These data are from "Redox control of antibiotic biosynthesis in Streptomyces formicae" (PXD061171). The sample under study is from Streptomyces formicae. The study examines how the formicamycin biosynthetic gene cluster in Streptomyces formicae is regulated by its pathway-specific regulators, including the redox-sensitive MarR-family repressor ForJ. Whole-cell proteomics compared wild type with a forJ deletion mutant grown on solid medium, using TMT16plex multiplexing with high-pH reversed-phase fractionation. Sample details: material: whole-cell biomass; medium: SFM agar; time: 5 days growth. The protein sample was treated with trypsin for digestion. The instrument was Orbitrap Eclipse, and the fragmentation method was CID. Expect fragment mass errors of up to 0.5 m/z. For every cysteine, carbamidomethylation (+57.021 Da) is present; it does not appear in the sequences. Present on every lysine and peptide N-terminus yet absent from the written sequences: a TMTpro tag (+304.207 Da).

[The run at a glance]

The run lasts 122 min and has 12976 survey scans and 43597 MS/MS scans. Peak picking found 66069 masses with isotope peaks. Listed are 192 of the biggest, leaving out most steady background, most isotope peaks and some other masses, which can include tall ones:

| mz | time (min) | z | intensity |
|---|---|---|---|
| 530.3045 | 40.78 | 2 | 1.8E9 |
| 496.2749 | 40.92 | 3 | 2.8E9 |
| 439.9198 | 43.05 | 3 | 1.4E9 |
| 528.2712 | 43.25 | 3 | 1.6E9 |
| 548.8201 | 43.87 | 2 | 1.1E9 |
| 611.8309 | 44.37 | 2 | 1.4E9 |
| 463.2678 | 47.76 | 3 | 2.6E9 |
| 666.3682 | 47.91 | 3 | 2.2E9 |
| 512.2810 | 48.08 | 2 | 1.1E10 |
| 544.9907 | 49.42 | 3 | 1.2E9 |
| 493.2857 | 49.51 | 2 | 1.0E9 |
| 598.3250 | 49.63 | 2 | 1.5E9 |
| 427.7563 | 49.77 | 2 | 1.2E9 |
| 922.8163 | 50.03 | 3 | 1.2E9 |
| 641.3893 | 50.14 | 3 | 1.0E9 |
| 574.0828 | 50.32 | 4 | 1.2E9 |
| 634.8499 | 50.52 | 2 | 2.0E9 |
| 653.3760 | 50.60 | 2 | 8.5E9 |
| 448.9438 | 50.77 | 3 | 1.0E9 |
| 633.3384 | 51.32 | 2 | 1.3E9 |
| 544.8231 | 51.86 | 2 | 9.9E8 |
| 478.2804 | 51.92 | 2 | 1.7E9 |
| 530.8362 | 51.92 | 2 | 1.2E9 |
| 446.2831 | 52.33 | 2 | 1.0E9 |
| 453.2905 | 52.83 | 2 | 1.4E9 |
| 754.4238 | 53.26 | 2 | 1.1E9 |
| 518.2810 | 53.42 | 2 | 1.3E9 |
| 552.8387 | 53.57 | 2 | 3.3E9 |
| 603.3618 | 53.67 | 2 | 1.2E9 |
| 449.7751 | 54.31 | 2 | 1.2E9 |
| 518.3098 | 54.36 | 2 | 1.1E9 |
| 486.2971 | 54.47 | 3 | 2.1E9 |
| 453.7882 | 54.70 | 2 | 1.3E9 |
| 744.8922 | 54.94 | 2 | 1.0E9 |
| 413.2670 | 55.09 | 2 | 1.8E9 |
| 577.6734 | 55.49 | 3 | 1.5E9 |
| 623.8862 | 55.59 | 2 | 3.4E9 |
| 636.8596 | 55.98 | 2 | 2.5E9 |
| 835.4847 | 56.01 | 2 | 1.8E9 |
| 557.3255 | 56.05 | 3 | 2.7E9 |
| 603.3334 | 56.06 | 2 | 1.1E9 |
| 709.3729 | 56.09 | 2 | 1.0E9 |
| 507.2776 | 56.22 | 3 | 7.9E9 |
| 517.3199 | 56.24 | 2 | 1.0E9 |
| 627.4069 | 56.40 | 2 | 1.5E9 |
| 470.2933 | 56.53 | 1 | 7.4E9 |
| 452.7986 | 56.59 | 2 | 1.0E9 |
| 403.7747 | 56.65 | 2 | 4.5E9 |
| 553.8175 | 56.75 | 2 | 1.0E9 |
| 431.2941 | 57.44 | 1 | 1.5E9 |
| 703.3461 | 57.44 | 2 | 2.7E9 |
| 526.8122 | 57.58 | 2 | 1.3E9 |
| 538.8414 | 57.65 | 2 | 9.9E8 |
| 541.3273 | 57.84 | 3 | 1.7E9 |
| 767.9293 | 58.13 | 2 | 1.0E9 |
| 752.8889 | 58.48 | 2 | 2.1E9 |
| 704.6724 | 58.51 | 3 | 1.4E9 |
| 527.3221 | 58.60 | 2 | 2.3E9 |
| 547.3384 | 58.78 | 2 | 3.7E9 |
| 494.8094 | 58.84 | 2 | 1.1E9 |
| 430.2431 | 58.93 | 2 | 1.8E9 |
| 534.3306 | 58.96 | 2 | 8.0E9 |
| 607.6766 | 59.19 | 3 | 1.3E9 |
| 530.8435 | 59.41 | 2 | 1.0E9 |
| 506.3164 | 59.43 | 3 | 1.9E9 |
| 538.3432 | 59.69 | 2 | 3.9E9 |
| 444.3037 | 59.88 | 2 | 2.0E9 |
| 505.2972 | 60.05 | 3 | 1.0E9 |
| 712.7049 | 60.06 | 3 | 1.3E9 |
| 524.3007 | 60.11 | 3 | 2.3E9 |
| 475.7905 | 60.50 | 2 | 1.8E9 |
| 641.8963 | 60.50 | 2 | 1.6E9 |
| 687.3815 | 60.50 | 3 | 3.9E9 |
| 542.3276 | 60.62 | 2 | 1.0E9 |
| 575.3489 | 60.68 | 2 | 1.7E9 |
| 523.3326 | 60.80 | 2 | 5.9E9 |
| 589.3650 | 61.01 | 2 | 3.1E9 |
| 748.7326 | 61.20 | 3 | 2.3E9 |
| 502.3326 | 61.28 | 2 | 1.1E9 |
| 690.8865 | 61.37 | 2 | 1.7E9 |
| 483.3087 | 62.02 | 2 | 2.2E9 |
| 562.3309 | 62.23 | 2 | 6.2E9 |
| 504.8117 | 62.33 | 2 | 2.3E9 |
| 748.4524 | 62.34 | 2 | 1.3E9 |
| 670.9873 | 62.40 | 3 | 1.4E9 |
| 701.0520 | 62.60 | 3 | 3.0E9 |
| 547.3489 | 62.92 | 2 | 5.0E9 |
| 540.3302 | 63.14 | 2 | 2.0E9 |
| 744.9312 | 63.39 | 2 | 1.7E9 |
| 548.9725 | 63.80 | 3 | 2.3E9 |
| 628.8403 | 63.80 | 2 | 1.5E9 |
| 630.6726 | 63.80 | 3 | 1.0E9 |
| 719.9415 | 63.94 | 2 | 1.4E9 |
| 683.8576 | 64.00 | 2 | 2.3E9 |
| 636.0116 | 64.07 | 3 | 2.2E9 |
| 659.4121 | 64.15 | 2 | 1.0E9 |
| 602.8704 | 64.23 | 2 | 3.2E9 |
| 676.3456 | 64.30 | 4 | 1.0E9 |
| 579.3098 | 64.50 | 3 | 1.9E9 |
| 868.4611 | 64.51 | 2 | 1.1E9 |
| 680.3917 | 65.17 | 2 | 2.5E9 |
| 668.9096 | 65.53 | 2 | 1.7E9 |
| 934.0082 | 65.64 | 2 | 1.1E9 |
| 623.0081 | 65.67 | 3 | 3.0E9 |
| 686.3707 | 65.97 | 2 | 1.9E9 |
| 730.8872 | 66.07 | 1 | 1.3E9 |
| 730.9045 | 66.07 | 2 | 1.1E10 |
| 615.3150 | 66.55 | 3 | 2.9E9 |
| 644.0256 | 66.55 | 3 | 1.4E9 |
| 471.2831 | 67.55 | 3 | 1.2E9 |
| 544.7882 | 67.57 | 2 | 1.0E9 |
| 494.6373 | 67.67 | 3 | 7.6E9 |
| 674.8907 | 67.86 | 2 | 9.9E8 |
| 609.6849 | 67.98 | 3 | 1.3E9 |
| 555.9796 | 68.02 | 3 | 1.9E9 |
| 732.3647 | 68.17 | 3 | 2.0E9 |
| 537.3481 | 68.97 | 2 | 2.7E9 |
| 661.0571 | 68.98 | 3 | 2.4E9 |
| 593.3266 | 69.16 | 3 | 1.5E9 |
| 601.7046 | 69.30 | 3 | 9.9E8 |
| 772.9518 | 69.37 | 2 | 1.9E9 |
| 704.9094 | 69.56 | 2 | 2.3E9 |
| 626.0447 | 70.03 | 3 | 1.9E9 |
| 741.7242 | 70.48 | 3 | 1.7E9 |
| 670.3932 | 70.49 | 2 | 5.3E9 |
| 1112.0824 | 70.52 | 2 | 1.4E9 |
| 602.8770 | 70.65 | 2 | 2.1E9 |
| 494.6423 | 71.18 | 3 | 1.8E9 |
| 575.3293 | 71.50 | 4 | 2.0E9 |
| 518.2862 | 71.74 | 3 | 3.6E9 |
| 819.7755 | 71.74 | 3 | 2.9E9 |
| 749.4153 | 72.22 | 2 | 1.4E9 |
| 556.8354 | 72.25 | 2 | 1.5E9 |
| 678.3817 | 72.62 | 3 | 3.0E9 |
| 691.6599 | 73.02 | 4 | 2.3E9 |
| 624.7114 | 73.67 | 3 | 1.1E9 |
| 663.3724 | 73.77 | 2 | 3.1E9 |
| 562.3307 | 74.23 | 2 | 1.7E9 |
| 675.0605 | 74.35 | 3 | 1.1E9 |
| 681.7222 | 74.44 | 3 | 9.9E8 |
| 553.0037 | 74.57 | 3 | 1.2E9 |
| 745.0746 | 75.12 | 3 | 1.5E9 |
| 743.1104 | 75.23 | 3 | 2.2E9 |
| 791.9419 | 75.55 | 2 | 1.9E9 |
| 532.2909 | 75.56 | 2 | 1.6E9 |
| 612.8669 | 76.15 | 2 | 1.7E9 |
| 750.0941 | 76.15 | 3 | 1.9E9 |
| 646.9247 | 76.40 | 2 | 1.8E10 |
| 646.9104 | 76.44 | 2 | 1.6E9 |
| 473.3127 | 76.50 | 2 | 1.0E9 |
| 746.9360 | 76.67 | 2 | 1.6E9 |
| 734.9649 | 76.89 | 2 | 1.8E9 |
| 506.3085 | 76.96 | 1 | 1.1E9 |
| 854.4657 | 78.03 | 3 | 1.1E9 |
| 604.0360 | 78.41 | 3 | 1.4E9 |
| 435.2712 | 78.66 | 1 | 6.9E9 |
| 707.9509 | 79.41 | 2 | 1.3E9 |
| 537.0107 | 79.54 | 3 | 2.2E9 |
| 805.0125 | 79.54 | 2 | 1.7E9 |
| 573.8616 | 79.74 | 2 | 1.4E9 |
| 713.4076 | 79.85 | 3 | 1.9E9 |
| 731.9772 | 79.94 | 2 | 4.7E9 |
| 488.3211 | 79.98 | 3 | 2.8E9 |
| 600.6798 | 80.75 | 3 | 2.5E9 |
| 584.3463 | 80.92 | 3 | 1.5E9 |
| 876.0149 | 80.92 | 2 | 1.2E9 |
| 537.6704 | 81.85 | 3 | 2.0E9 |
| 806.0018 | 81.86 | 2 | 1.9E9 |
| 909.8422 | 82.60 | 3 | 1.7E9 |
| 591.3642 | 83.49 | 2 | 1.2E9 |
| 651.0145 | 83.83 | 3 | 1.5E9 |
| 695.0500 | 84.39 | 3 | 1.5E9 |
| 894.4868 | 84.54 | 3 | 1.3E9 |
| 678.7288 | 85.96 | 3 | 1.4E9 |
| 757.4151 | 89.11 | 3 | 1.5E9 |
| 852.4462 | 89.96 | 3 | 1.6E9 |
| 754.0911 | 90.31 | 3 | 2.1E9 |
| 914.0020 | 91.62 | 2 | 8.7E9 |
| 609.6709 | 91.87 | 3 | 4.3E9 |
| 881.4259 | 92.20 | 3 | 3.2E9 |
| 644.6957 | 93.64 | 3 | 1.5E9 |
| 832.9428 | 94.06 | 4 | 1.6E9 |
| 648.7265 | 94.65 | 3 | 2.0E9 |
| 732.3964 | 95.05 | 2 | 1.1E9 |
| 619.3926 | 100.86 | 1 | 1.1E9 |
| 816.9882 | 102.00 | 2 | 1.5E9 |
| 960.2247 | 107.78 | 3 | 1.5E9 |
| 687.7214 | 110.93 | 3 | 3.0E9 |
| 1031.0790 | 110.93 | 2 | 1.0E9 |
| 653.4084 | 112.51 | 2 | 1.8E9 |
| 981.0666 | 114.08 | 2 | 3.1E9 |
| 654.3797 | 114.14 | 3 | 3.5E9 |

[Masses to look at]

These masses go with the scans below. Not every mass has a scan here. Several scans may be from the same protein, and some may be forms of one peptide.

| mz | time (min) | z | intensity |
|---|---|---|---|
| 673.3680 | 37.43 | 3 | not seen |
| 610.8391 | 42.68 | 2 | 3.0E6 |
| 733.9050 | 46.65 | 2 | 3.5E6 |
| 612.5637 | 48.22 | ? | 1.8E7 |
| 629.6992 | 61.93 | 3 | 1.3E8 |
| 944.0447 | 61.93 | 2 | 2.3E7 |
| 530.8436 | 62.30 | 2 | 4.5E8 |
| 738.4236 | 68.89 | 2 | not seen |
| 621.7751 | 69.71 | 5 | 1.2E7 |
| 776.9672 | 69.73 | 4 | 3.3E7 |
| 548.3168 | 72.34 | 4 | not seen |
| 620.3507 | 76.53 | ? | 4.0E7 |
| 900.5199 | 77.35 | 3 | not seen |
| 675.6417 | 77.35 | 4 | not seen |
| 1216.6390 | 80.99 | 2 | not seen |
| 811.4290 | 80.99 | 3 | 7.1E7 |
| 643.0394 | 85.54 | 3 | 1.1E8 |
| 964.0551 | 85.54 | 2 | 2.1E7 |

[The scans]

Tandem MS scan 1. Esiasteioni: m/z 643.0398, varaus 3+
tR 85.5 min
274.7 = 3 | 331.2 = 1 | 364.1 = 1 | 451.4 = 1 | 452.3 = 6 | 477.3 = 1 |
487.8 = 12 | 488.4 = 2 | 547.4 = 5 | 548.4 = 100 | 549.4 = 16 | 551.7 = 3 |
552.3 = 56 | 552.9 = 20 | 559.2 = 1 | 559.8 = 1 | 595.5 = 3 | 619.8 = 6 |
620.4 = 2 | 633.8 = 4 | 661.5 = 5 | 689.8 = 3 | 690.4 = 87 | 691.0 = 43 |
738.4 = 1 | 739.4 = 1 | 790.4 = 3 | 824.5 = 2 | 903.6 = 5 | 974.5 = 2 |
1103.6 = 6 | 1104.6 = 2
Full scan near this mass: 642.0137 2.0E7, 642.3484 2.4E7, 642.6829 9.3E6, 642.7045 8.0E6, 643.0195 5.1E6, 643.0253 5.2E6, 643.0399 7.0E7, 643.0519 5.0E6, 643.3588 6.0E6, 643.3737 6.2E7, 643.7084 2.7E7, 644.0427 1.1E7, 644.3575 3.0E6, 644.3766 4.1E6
Candidates: {"AEGEVLAEYLPK": "99%"}
From: Transamidase GatB domain protein (KY5_4329, A0A291QCX2)
Assignments:
| m/z | ion |
|---|---|
| 274.7 | y(2)++ |
| 451.4 | y(1) |
| 452.3 | b(6)++ |
| 487.8 | b(7)++ |
| 548.4 | y(2) |
| 549.4 | y(2) iso1 |
| 552.3 | b(8)++ |
| 633.8 | b(9)++ |
| 661.5 | y(3) |
| 690.4 | b(10)++ |
| 790.4 | b(5) |
| 824.5 | y(4) |
| 903.6 | b(6) |
| 974.5 | b(7) |
| 1103.6 | b(8) |
| 1104.6 | b(8) iso1 |

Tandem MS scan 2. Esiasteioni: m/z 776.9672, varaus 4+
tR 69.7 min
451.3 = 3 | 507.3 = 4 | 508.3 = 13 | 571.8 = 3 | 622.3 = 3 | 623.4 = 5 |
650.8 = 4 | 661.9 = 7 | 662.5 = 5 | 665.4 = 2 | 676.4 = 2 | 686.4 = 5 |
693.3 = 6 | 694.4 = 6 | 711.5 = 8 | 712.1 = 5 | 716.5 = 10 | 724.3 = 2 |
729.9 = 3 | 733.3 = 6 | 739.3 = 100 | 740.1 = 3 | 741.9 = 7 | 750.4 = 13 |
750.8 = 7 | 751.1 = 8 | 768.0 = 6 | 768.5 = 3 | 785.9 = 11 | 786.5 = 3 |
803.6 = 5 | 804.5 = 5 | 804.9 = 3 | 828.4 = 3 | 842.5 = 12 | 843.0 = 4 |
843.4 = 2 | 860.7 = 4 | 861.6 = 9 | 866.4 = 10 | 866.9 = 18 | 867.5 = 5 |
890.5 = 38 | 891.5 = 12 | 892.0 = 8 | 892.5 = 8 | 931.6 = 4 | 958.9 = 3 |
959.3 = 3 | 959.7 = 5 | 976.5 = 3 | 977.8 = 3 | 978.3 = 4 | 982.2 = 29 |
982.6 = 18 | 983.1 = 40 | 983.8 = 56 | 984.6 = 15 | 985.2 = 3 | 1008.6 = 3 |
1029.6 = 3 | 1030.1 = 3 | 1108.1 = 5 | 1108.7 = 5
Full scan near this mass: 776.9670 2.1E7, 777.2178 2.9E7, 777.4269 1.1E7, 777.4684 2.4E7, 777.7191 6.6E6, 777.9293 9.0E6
Candidates: {"KFEETGAQALVKPVADGK": "99%"}
From: Putative membrane protein (KY5_3706c, A0A291QB78)
Assignments:
| m/z | ion |
|---|---|
| 451.3 | y(1) |
| 508.3 | y(2) |
| 623.4 | y(3) |
| 694.4 | y(4) |
| 739.3 | b(12)+++ |
| 750.4 | b(8)++ |
| 785.9 | b(9)++ |
| 803.6 | y(10)++ |
| 842.5 | b(10)++ |
| 890.5 | y(6) |
| 891.5 | y(6) iso1 |
| 892.0 | b(11)++ |
| 982.2 | y(14)++ |

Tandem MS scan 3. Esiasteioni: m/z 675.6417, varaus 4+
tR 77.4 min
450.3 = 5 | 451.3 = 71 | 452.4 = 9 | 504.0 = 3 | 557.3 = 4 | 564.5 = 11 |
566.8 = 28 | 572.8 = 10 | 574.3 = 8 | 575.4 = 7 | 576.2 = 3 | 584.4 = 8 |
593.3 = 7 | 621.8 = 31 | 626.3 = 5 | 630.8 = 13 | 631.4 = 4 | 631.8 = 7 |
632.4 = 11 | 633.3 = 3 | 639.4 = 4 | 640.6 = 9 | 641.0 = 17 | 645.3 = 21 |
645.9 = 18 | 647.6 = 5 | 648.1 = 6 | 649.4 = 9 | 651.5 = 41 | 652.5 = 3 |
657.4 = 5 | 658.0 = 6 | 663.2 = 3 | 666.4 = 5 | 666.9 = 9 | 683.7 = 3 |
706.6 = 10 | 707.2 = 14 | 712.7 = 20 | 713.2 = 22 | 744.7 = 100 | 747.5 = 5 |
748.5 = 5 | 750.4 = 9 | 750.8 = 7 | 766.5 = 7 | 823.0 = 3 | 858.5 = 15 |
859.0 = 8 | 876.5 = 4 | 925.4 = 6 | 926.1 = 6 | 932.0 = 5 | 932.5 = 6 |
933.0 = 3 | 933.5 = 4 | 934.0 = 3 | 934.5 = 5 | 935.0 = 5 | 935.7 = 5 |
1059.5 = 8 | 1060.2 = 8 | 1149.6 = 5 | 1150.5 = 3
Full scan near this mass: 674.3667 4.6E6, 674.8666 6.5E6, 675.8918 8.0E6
Candidates: {"KVAVSYGTETAFADSLK": "99%"}
From: UPF0182 protein KY5_5326 (KY5_5326, A0A291QFT9)
Assignments:
| m/z | ion |
|---|---|
| 451.3 | y(1) |
| 452.4 | y(1) iso1 |
| 564.5 | y(2) |
| 651.5 | y(3) |
| 652.5 | y(3) iso1 |
| 748.5 | y(4)-H2O |
| 766.5 | y(4) |
| 823.0 | b(10)++ |
| 858.5 | b(11)++ |
| 1059.5 | b(15)-H2O++ |

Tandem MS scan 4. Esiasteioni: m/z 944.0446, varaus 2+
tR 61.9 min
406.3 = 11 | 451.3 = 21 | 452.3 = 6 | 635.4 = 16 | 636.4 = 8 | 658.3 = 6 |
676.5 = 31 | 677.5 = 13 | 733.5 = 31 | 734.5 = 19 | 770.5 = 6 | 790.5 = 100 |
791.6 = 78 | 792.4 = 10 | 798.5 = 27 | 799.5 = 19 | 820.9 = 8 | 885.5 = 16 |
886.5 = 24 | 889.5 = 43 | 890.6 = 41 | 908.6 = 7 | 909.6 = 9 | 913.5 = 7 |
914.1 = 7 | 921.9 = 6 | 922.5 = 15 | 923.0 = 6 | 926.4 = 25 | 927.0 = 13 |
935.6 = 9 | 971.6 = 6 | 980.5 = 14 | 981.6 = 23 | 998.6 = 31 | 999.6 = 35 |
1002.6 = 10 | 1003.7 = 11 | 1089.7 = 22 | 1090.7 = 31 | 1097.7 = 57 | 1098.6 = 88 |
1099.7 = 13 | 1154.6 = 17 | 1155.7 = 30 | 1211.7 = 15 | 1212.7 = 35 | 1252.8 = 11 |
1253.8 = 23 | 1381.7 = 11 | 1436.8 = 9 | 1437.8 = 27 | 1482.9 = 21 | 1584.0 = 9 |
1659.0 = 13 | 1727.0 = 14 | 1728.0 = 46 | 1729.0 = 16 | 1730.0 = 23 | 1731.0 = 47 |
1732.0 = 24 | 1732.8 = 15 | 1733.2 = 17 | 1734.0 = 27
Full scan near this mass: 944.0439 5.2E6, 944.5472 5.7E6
Candidates: {"TTQYSIVGGPQK": "99%"}
From: UPF0182 protein KY5_5326 (KY5_5326, A0A291QFT9)
Assignments:
| m/z | ion |
|---|---|
| 406.3 | b(1) |
| 451.3 | y(1) |
| 452.3 | y(1) iso1 |
| 635.4 | b(3) |
| 636.4 | b(3) iso1 |
| 676.5 | y(3) |
| 677.5 | y(3) iso1 |
| 733.5 | y(4) |
| 734.5 | y(4) iso1 |
| 770.5 | a(4) |
| 790.5 | y(5) |
| 798.5 | b(4) |
| 885.5 | b(5) |
| 889.5 | y(6) |
| 980.5 | b(6)-H2O |
| 981.6 | b(6)-NH3 |
| 998.6 | b(6) |
| 1002.6 | y(7) |
| 1089.7 | y(8) |
| 1097.7 | b(7) |
| 1154.6 | b(8) |
| 1211.7 | b(9) |
| 1252.8 | y(9) |
| 1436.8 | b(11) |

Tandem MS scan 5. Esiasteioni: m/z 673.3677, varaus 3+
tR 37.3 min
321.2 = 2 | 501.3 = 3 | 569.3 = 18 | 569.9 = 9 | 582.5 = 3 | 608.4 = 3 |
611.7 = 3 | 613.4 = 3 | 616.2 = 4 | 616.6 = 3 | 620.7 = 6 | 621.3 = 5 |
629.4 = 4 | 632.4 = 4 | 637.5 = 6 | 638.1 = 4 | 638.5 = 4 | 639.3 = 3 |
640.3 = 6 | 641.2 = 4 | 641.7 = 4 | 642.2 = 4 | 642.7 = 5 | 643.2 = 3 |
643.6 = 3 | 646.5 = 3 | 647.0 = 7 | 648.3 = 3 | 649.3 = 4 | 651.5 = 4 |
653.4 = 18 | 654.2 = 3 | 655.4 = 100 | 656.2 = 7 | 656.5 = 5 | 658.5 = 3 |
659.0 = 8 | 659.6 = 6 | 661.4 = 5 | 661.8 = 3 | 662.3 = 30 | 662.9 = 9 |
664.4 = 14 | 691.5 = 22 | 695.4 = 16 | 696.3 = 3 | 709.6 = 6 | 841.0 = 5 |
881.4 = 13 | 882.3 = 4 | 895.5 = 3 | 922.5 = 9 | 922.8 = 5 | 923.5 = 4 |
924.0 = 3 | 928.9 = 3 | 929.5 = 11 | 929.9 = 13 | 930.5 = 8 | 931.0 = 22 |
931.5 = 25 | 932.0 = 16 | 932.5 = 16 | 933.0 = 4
Candidates: {"KREDADTAANYR": "50%"}
From: UPF0182 protein KY5_5326 (KY5_5326, A0A291QFT9), if the peptide is right
Assignments:
| m/z | ion |
|---|---|
| 569.3 | b(4)++ |
| 653.4 | b(6)-H2O++ |
| 662.3 | b(6)++ |
| 695.4 | y(6) |
| 696.3 | y(6) iso1 |
| 881.4 | y(8) |
| 882.3 | y(8) iso1 |
| 922.5 | b(11)++ |

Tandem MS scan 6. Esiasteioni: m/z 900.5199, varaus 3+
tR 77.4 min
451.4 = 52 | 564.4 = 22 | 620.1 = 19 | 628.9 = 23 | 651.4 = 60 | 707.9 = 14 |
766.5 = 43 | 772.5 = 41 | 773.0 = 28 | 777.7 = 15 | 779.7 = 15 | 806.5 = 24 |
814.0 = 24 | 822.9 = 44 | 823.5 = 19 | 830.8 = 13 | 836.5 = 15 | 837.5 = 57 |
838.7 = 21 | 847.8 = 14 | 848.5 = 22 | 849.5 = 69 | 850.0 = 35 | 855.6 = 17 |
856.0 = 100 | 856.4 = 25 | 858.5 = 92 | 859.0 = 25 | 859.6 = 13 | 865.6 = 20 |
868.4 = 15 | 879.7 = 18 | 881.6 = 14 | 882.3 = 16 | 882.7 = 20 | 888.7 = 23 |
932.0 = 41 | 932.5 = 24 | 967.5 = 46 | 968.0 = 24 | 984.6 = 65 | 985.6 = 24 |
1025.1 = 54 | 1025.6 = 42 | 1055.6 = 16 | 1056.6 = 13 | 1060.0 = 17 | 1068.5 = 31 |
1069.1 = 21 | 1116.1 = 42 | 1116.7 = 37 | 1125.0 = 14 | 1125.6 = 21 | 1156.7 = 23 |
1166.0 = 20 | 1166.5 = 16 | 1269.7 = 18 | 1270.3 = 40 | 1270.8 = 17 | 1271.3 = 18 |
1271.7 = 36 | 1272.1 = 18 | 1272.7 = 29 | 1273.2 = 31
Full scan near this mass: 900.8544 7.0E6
Same neutral mass as scan 3, at another charge and at about the same time. Recurring here: that scan's b(10)++, b(11)++, y(1), y(2), y(3) and y(4).
Candidates: {"KVAVSYGTETAFADSLK": "99%"}
From: UPF0182 protein KY5_5326 (KY5_5326, A0A291QFT9)
Assignments:
| m/z | ion |
|---|---|
| 451.4 | y(1) |
| 564.4 | y(2) |
| 628.9 | b(6)++ |
| 651.4 | y(3) |
| 707.9 | b(8)++ |
| 766.5 | y(4) |
| 772.5 | b(9)++ |
| 814.0 | b(10)-H2O++ |
| 822.9 | b(10)++ |
| 837.5 | y(5) |
| 838.7 | y(5) iso1 |
| 849.5 | b(11)-H2O++ |
| 858.5 | b(11)++ |
| 879.7 | a(3) |
| 932.0 | b(12)++ |
| 967.5 | b(13)++ |
| 984.6 | y(6) |
| 985.6 | y(6) iso1 |
| 1025.1 | b(14)++ |
| 1055.6 | y(7) |
| 1056.6 | y(7) iso1 |
| 1068.5 | b(15)++ |
| 1156.7 | y(8) |

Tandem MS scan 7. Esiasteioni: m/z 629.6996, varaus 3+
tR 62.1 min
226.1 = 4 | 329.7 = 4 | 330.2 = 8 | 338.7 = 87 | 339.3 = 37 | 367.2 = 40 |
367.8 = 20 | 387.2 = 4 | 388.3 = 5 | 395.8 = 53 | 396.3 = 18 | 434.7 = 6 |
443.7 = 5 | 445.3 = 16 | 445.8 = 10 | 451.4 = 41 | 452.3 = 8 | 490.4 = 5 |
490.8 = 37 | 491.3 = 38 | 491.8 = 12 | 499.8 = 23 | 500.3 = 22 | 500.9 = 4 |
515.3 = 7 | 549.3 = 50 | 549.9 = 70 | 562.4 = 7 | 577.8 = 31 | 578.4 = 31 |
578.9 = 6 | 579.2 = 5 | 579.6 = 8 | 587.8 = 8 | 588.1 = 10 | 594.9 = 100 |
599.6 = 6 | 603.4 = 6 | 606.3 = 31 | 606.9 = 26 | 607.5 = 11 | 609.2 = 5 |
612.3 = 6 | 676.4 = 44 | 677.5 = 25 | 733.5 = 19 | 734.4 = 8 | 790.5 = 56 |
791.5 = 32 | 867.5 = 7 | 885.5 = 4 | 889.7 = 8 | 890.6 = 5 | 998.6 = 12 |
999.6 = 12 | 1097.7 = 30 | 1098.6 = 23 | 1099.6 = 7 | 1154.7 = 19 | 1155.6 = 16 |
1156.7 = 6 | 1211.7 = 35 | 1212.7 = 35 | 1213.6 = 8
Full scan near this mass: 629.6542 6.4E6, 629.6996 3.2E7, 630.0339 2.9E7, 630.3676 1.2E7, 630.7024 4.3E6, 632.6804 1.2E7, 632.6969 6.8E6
The same neutral mass as scan 4, at another charge and at about the same time. The peaks in common include scan 4's b(7), b(8), b(9), y(1), y(3), y(4), y(5) and y(6).
Candidates: {"TTQYSIVGGPQK": "99%"}
From: UPF0182 protein KY5_5326 (KY5_5326, A0A291QFT9)
Assignments:
| m/z | ion |
|---|---|
| 226.1 | y(1)++ |
| 338.7 | y(3)++ |
| 367.2 | y(4)++ |
| 395.8 | y(5)++ |
| 445.3 | y(6)++ |
| 451.4 | y(1) |
| 452.3 | y(1) iso1 |
| 490.8 | b(6)-H2O++ |
| 499.8 | b(6)++ |
| 549.3 | b(7)++ |
| 562.4 | y(2)-NH3 |
| 577.8 | b(8)++ |
| 606.3 | b(9)++ |
| 676.4 | y(3) |
| 677.5 | y(3) iso1 |
| 733.5 | y(4) |
| 734.4 | y(4) iso1 |
| 790.5 | y(5) |
| 791.5 | y(5) iso1 |
| 867.5 | b(5)-H2O |
| 885.5 | b(5) |
| 889.7 | y(6) |
| 890.6 | y(6) iso1 |
| 998.6 | b(6) |
| 1097.7 | b(7) |
| 1098.6 | b(7) iso1 |
| 1154.7 | b(8) |
| 1155.6 | b(8) iso1 |
| 1211.7 | b(9) |

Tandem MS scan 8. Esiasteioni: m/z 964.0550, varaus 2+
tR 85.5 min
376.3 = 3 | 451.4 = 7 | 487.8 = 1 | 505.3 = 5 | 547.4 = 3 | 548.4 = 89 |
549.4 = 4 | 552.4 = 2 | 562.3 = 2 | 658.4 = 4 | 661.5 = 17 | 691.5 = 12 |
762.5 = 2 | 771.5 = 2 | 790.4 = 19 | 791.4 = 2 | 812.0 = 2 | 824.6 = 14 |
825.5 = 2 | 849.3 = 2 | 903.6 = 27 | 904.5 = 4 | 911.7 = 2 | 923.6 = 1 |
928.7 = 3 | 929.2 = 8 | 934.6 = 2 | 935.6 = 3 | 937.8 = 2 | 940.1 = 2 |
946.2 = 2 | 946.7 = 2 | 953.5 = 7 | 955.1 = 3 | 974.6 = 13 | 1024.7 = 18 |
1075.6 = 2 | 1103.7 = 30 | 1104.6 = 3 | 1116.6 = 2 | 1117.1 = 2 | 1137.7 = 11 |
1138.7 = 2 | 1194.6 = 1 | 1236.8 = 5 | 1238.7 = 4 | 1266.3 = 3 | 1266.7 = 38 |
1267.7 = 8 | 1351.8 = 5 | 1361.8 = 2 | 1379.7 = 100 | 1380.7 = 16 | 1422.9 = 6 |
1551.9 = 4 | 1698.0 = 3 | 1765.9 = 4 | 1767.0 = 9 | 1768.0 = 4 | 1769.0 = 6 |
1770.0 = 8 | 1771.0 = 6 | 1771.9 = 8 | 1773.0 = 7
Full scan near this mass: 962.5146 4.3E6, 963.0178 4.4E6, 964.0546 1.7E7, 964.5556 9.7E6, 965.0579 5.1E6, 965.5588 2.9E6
The same neutral mass as scan 1, in a different charge state and at about the same time. Shared peaks include that scan's b(5), b(6), b(7), b(8), y(1), y(2), y(3) and y(4).
Candidates: {"AEGEVLAEYLPK": "99%"}
From: Transamidase GatB domain protein (KY5_4329, A0A291QCX2)
Assignments:
| m/z | ion |
|---|---|
| 376.3 | b(1) |
| 451.4 | y(1) |
| 505.3 | b(2) |
| 548.4 | y(2) |
| 549.4 | y(2) iso1 |
| 562.3 | b(3) |
| 661.5 | y(3) |
| 691.5 | b(4) |
| 762.5 | a(5) |
| 790.4 | b(5) |
| 791.4 | b(5) iso1 |
| 824.6 | y(4) |
| 825.5 | y(4) iso1 |
| 903.6 | b(6) |
| 904.5 | b(6) iso1 |
| 935.6 | y(5)-H2O |
| 953.5 | y(5) |
| 955.1 | precursor-H2O++ |
| 974.6 | b(7) |
| 1024.7 | y(6) |
| 1103.7 | b(8) |
| 1104.6 | b(8) iso1 |
| 1137.7 | y(7) |
| 1138.7 | y(7) iso1 |
| 1236.8 | y(8) |
| 1238.7 | a(9) |
| 1266.7 | b(9) |
| 1267.7 | b(9) iso1 |
| 1351.8 | a(10) |
| 1361.8 | b(10)-H2O |
| 1379.7 | b(10) |
| 1380.7 | b(10) iso1 |
| 1422.9 | y(10) |
| 1551.9 | y(11) |

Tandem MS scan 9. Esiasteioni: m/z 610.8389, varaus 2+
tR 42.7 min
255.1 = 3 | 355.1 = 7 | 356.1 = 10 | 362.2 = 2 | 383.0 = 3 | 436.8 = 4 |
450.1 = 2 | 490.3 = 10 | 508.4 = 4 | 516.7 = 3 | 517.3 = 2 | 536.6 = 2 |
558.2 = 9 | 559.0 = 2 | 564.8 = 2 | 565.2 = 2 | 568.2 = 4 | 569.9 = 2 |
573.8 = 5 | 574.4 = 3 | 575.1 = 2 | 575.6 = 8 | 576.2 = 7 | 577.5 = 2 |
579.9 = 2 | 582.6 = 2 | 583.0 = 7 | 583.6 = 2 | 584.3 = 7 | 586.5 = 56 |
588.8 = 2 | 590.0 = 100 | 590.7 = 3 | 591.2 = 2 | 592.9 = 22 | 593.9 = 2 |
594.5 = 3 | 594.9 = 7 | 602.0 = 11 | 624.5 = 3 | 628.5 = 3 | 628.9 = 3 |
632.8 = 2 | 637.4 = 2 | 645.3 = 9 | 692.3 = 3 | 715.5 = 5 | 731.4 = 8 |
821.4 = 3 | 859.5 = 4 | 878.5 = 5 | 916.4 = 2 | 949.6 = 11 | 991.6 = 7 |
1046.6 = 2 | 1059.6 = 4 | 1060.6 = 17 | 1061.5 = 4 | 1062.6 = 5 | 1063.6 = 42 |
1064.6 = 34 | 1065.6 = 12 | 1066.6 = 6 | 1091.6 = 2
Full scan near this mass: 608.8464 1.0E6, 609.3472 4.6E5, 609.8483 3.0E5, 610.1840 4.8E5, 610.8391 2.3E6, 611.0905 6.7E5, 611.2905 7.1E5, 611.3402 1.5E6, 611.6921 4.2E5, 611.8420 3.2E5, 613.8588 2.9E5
Candidates: {"GGAPGAYAPR": "90%"}
From: Oligopeptide ABC transporter, periplasmic oligopeptide-binding protein OppA (KY5_5209, A0A291QFD3)
Assignments:
| m/z | ion |
|---|---|
| 255.1 | y(2)-NH3 |
| 362.2 | b(1) |
| 490.3 | b(3) |
| 602.0 | precursor-H2O++ |
| 715.5 | b(6) |
| 731.4 | y(7) |
| 859.5 | y(9) |
| 878.5 | b(7) |
| 949.6 | b(8) |
| 1046.6 | b(9) |

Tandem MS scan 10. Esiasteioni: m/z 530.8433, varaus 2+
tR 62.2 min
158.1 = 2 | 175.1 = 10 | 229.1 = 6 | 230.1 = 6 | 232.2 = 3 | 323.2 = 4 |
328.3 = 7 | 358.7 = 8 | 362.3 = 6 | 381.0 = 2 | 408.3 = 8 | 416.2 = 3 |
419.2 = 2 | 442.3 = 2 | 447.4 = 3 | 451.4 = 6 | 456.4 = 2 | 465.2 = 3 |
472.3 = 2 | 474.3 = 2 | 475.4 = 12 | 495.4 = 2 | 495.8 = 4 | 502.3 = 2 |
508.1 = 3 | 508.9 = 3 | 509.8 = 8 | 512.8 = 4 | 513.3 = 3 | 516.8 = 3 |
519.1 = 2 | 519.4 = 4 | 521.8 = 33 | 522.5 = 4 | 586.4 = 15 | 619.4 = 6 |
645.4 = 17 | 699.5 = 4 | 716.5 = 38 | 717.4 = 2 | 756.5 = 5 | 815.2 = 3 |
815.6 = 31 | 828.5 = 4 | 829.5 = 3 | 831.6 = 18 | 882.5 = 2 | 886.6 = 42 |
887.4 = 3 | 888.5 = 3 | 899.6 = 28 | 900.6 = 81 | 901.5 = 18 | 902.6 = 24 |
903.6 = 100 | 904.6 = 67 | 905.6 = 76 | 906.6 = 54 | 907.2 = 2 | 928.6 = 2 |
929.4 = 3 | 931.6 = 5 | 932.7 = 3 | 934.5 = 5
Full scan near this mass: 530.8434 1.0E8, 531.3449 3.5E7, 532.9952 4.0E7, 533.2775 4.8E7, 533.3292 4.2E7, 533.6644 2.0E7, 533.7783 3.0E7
Candidates: {"GIGLAVAR": "45%", "GLGLAVAR": "45%"}
Mass alone cannot separate the I and L versions.
From: histidine kinase (KY5_6003, A0A291QH38)
Assignments for the first candidate:
| m/z | ion |
|---|---|
| 158.1 | y(1)-NH3 |
| 175.1 | y(1) |
| 229.1 | y(2)-NH3 |
| 328.3 | y(3)-NH3 |
| 362.3 | b(1) |
| 416.2 | y(4) |
| 447.4 | a(2) |
| 475.4 | b(2) |
| 521.8 | precursor-H2O++ |
| 586.4 | y(6) |
| 645.4 | b(4) |
| 699.5 | y(7) |
| 716.5 | b(5) |
| 717.4 | b(5) iso1 |
| 815.6 | b(6) |
| 886.6 | b(7) |

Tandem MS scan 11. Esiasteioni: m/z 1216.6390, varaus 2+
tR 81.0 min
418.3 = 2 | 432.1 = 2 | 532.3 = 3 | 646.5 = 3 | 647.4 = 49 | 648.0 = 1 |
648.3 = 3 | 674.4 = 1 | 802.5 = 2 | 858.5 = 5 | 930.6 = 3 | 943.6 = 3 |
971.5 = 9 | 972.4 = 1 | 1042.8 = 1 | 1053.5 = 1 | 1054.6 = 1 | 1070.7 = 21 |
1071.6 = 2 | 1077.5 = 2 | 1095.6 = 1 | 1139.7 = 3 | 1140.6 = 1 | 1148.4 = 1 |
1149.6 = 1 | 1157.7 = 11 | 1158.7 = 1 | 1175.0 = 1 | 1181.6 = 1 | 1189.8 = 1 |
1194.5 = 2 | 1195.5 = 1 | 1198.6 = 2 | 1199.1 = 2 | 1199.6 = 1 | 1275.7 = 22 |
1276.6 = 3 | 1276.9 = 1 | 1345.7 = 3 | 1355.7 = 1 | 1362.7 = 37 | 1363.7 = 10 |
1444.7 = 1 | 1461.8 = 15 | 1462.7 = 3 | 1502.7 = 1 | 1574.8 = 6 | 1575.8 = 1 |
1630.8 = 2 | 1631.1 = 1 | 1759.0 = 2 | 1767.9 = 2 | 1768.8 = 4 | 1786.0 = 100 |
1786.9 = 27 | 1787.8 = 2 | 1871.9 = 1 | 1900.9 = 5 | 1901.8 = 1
Candidates: {"LNDPNIVSPTFQQLEQER": "99%"}
From: UPF0182 protein KY5_5326 (KY5_5326, A0A291QFT9)
Assignments:
| m/z | ion |
|---|---|
| 418.3 | b(1) |
| 532.3 | b(2) |
| 647.4 | b(3) |
| 674.4 | y(5) |
| 802.5 | y(6) |
| 858.5 | b(5) |
| 930.6 | y(7) |
| 943.6 | a(6) |
| 971.5 | b(6) |
| 972.4 | b(6) iso1 |
| 1070.7 | b(7) |
| 1071.6 | b(7) iso1 |
| 1139.7 | b(8)-H2O |
| 1157.7 | b(8) |
| 1158.7 | b(8) iso1 |
| 1275.7 | y(10) |
| 1276.6 | y(10) iso1 |
| 1345.7 | y(11)-NH3 |
| 1355.7 | b(10) |
| 1362.7 | y(11) |
| 1363.7 | y(11) iso1 |
| 1461.8 | y(12) |
| 1462.7 | y(12) iso1 |
| 1574.8 | y(13) |
| 1575.8 | y(13) iso1 |
| 1759.0 | b(13) |
| 1767.9 | y(15)-H2O |
| 1768.8 | y(15)-NH3 |
| 1786.0 | y(15) |
| 1786.9 | y(15) iso1 |
| 1900.9 | y(16) |
| 1901.8 | y(16) iso1 |

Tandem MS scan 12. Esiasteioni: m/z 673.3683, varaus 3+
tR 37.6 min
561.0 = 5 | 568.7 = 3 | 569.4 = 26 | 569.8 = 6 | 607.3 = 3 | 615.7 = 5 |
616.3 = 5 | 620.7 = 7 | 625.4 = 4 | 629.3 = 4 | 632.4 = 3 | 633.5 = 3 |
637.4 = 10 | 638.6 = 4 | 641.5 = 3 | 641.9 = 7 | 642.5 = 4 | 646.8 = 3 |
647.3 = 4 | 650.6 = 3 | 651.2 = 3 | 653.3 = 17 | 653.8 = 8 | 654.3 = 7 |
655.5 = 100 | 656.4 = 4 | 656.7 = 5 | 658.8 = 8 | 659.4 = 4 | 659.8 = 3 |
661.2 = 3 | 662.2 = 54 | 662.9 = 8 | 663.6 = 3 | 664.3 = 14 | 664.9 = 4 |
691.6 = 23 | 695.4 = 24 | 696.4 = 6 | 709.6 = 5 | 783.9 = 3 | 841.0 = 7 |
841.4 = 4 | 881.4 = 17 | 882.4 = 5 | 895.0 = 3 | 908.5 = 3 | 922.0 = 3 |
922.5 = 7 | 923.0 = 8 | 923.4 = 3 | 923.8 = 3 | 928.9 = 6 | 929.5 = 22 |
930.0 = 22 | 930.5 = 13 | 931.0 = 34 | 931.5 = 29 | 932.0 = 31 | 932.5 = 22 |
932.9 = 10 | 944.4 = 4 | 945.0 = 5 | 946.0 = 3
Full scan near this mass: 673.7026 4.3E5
Candidates: {"KREDADTAANYR": "55%"}
From: UPF0182 protein KY5_5326 (KY5_5326, A0A291QFT9), if the peptide is right
Assignments:
| m/z | ion |
|---|---|
| 569.4 | b(4)++ |
| 653.3 | b(6)-H2O++ |
| 662.2 | b(6)++ |
| 695.4 | y(6) |
| 696.4 | y(6) iso1 |
| 881.4 | y(8) |
| 882.4 | y(8) iso1 |

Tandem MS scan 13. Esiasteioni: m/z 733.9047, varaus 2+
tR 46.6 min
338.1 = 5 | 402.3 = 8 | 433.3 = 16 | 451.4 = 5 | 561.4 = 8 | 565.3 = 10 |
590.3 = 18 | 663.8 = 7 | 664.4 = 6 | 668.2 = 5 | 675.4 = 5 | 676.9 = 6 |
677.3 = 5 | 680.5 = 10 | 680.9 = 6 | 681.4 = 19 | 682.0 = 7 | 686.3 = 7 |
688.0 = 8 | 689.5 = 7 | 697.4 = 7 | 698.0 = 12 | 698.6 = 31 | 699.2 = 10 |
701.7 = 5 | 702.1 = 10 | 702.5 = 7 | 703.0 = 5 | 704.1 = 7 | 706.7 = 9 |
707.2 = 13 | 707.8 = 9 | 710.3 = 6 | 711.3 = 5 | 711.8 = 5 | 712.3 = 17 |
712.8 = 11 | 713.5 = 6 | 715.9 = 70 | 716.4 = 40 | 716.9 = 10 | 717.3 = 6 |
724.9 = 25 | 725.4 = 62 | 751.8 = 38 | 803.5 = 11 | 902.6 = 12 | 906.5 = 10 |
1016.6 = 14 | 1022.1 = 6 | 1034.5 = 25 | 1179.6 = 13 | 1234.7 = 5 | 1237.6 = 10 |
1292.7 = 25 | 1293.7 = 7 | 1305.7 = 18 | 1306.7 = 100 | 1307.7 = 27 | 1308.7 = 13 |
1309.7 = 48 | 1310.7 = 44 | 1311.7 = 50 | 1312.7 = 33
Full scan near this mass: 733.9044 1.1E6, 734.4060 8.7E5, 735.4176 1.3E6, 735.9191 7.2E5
Candidates: {"QQNQVNYIR": "99%"}
From: UPF0182 protein KY5_5326 (KY5_5326, A0A291QFT9)
Assignments:
| m/z | ion |
|---|---|
| 433.3 | b(1) |
| 451.4 | y(3) |
| 561.4 | b(2) |
| 565.3 | y(4) |
| 664.4 | y(5) |
| 675.4 | b(3) |
| 724.9 | precursor-H2O++ |
| 803.5 | b(4) |
| 902.6 | b(5) |
| 906.5 | y(7) |
| 1016.6 | b(6) |
| 1034.5 | y(8) |
| 1179.6 | b(7) |
| 1292.7 | b(8) |
| 1293.7 | b(8) iso1 |

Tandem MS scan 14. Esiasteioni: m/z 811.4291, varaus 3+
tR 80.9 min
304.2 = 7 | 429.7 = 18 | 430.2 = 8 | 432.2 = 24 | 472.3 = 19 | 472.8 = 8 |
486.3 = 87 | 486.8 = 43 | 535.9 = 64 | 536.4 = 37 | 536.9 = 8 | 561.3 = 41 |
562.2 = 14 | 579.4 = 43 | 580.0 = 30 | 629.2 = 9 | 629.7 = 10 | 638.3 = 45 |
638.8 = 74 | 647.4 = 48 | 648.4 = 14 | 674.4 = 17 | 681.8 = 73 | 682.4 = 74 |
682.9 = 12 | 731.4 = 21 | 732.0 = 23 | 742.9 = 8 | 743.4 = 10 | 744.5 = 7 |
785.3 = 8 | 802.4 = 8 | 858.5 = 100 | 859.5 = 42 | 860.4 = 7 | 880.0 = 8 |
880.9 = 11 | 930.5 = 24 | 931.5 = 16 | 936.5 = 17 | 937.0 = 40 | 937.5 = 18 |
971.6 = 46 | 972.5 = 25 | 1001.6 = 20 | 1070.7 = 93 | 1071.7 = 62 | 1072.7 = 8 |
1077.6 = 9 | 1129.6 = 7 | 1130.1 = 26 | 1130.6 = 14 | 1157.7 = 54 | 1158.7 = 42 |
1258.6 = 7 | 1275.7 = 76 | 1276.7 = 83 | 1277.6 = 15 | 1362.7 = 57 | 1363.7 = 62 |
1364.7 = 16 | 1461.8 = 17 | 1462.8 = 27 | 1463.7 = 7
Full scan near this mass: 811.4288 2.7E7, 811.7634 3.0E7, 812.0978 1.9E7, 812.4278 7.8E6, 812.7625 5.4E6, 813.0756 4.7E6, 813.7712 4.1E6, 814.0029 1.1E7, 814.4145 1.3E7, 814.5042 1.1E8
The same neutral mass as scan 11, at another charge and at about the same time. Recurring here: that scan's b(7), b(8), y(5), y(6), y(7), y(10), y(11) and y(12).
Candidates: {"LNDPNIVSPTFQQLEQER": "99%"}
From: UPF0182 protein KY5_5326 (KY5_5326, A0A291QFT9)
Assignments:
| m/z | ion |
|---|---|
| 304.2 | y(2) |
| 432.2 | y(3) |
| 561.3 | y(4) |
| 562.2 | y(4) iso1 |
| 638.3 | y(10)++ |
| 647.4 | b(3) |
| 648.4 | b(3) iso1 |
| 674.4 | y(5) |
| 681.8 | y(11)++ |
| 731.4 | y(12)++ |
| 742.9 | b(11)-H2O++ |
| 802.4 | y(6) |
| 858.5 | b(5) |
| 859.5 | b(5) iso1 |
| 880.0 | b(13)++ |
| 930.5 | y(7) |
| 931.5 | y(7) iso1 |
| 937.0 | b(14)++ |
| 971.6 | b(6) |
| 972.5 | b(6) iso1 |
| 1070.7 | b(7) |
| 1071.7 | b(7) iso1 |
| 1077.6 | y(8) |
| 1129.6 | b(17)++ |
| 1157.7 | b(8) |
| 1158.7 | b(8) iso1 |
| 1258.6 | y(10)-NH3 |
| 1275.7 | y(10) |
| 1362.7 | y(11) |
| 1363.7 | y(11) iso1 |
| 1461.8 | y(12) |

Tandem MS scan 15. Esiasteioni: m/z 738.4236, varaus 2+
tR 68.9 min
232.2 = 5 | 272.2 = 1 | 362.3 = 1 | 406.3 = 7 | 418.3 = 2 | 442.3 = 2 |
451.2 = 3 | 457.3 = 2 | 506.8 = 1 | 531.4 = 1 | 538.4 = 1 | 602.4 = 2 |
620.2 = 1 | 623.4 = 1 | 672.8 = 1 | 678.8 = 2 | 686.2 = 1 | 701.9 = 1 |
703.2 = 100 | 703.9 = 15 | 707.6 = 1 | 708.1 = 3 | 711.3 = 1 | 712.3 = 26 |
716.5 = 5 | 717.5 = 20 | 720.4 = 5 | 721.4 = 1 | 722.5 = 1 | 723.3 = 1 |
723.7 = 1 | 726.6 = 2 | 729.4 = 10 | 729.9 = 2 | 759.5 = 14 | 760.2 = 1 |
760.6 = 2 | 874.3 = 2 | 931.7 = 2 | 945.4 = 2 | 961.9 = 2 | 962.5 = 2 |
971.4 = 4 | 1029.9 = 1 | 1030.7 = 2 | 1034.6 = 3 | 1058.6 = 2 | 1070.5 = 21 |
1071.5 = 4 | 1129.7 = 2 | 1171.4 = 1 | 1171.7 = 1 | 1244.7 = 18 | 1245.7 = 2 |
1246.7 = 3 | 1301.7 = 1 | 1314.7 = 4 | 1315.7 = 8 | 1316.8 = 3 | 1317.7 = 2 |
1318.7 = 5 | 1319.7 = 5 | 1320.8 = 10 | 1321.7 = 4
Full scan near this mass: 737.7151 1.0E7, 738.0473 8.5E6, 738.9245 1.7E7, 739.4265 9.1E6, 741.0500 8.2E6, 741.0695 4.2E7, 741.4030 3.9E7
Candidates: {"TPVDLTVVDGR": "99%"}
From: Cytosine deaminase (KY5_6834c, A0A291QJV0)
Assignments:
| m/z | ion |
|---|---|
| 232.2 | y(2) |
| 406.3 | b(1) |
| 717.5 | b(4) |
| 729.4 | precursor-H2O++ |
| 759.5 | y(7) |
| 1030.7 | b(7) |
| 1070.5 | y(10) |
| 1071.5 | y(10) iso1 |
| 1129.7 | b(8) |
| 1244.7 | b(9) |
| 1245.7 | b(9) iso1 |
| 1301.7 | b(10) |

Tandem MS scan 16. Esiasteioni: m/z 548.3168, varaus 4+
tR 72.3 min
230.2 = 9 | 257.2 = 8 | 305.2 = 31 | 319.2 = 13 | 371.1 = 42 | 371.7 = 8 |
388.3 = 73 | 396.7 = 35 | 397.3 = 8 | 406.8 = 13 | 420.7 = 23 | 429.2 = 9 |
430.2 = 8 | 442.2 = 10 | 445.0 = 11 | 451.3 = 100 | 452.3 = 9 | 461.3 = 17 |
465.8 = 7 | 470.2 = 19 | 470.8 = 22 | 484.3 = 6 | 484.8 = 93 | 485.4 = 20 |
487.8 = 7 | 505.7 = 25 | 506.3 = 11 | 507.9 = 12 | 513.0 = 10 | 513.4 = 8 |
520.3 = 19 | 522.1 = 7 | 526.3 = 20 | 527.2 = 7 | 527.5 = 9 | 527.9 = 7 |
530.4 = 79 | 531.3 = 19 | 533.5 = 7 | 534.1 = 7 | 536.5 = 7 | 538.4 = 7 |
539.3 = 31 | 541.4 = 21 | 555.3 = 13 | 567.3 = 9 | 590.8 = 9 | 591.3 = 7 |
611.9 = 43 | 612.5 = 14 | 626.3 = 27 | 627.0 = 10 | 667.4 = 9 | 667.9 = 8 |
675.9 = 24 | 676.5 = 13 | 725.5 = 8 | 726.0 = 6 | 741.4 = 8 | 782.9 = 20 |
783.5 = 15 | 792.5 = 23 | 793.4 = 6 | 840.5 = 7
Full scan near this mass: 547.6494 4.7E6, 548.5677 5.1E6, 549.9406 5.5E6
Candidates: {"HALDVQIVAFPQHGVVR": "99%"}
From: Cytosine deaminase (KY5_6834c, A0A291QJV0)
Assignments:
| m/z | ion |
|---|---|
| 396.7 | y(7)++ |
| 420.7 | b(5)++ |
| 442.2 | b(1) |
| 451.3 | y(12)+++ |
| 470.2 | y(8)++ |
| 484.8 | b(6)++ |
| 505.7 | y(9)++ |
| 513.4 | b(2) |
| 541.4 | b(7)++ |
| 555.3 | y(10)++ |
| 567.3 | y(5) |
| 590.8 | b(8)++ |
| 611.9 | y(11)++ |
| 626.3 | b(3) or b(9)++ |
| 675.9 | y(12)++ |
| 725.5 | y(13)++ |
| 741.4 | b(4) |
| 782.9 | y(14)++ |
| 792.5 | y(7) |
| 793.4 | y(7) iso1 |
| 840.5 | b(5) |

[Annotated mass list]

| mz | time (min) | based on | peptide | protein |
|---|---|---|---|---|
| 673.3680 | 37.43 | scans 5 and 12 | KREDADTAANYR (uncertain) | UPF0182 protein KY5_5326 (A0A291QFT9), if the peptide is right |
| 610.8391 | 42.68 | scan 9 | GGAPGAYAPR | Oligopeptide ABC transporter, periplasmic oligopeptide-binding protein OppA (A0A291QFD3) |
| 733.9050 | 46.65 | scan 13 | QQNQVNYIR | UPF0182 protein KY5_5326 (A0A291QFT9) |
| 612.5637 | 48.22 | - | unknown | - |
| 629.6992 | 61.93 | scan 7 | TTQYSIVGGPQK | UPF0182 protein KY5_5326 (A0A291QFT9) |
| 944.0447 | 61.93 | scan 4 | TTQYSIVGGPQK | UPF0182 protein KY5_5326 (A0A291QFT9) |
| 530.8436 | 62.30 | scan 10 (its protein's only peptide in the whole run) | GIGLAVAR (I or L uncertain) | histidine kinase (A0A291QH38) (rests on one peptide) |
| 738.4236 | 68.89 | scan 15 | TPVDLTVVDGR | Cytosine deaminase (A0A291QJV0) |
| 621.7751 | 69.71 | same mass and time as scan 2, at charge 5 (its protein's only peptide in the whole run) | KFEETGAQALVKPVADGK | Putative membrane protein (A0A291QB78) (rests on one peptide) |
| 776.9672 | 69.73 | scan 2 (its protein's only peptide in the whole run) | KFEETGAQALVKPVADGK | Putative membrane protein (A0A291QB78) (rests on one peptide) |
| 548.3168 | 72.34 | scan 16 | HALDVQIVAFPQHGVVR | Cytosine deaminase (A0A291QJV0) |
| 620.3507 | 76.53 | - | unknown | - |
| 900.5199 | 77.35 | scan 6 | KVAVSYGTETAFADSLK | UPF0182 protein KY5_5326 (A0A291QFT9) |
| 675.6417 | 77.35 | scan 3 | KVAVSYGTETAFADSLK | UPF0182 protein KY5_5326 (A0A291QFT9) |
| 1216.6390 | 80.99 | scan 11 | LNDPNIVSPTFQQLEQER | UPF0182 protein KY5_5326 (A0A291QFT9) |
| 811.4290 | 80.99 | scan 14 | LNDPNIVSPTFQQLEQER | UPF0182 protein KY5_5326 (A0A291QFT9) |
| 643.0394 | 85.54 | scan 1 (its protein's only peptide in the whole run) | AEGEVLAEYLPK | Transamidase GatB domain protein (A0A291QCX2) (rests on one peptide) |
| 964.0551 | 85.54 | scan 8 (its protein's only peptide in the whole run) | AEGEVLAEYLPK | Transamidase GatB domain protein (A0A291QCX2) (rests on one peptide) |

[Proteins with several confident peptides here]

- Scans 3, 4, 6, 7, 11, 13 and 14: 4 peptides of UPF0182 protein KY5_5326 (KY5_5326, A0A291QFT9). These scans cover residues 384-401, 492-503, 630-638 and 857-873 of its 984 residues. Scans 5 and 12 may belong here too.
- Scans 15 and 16: 2 peptides of Cytosine deaminase (KY5_6834c, A0A291QJV0). These scans cover residues 56-66 and 179-195 of its 432 residues.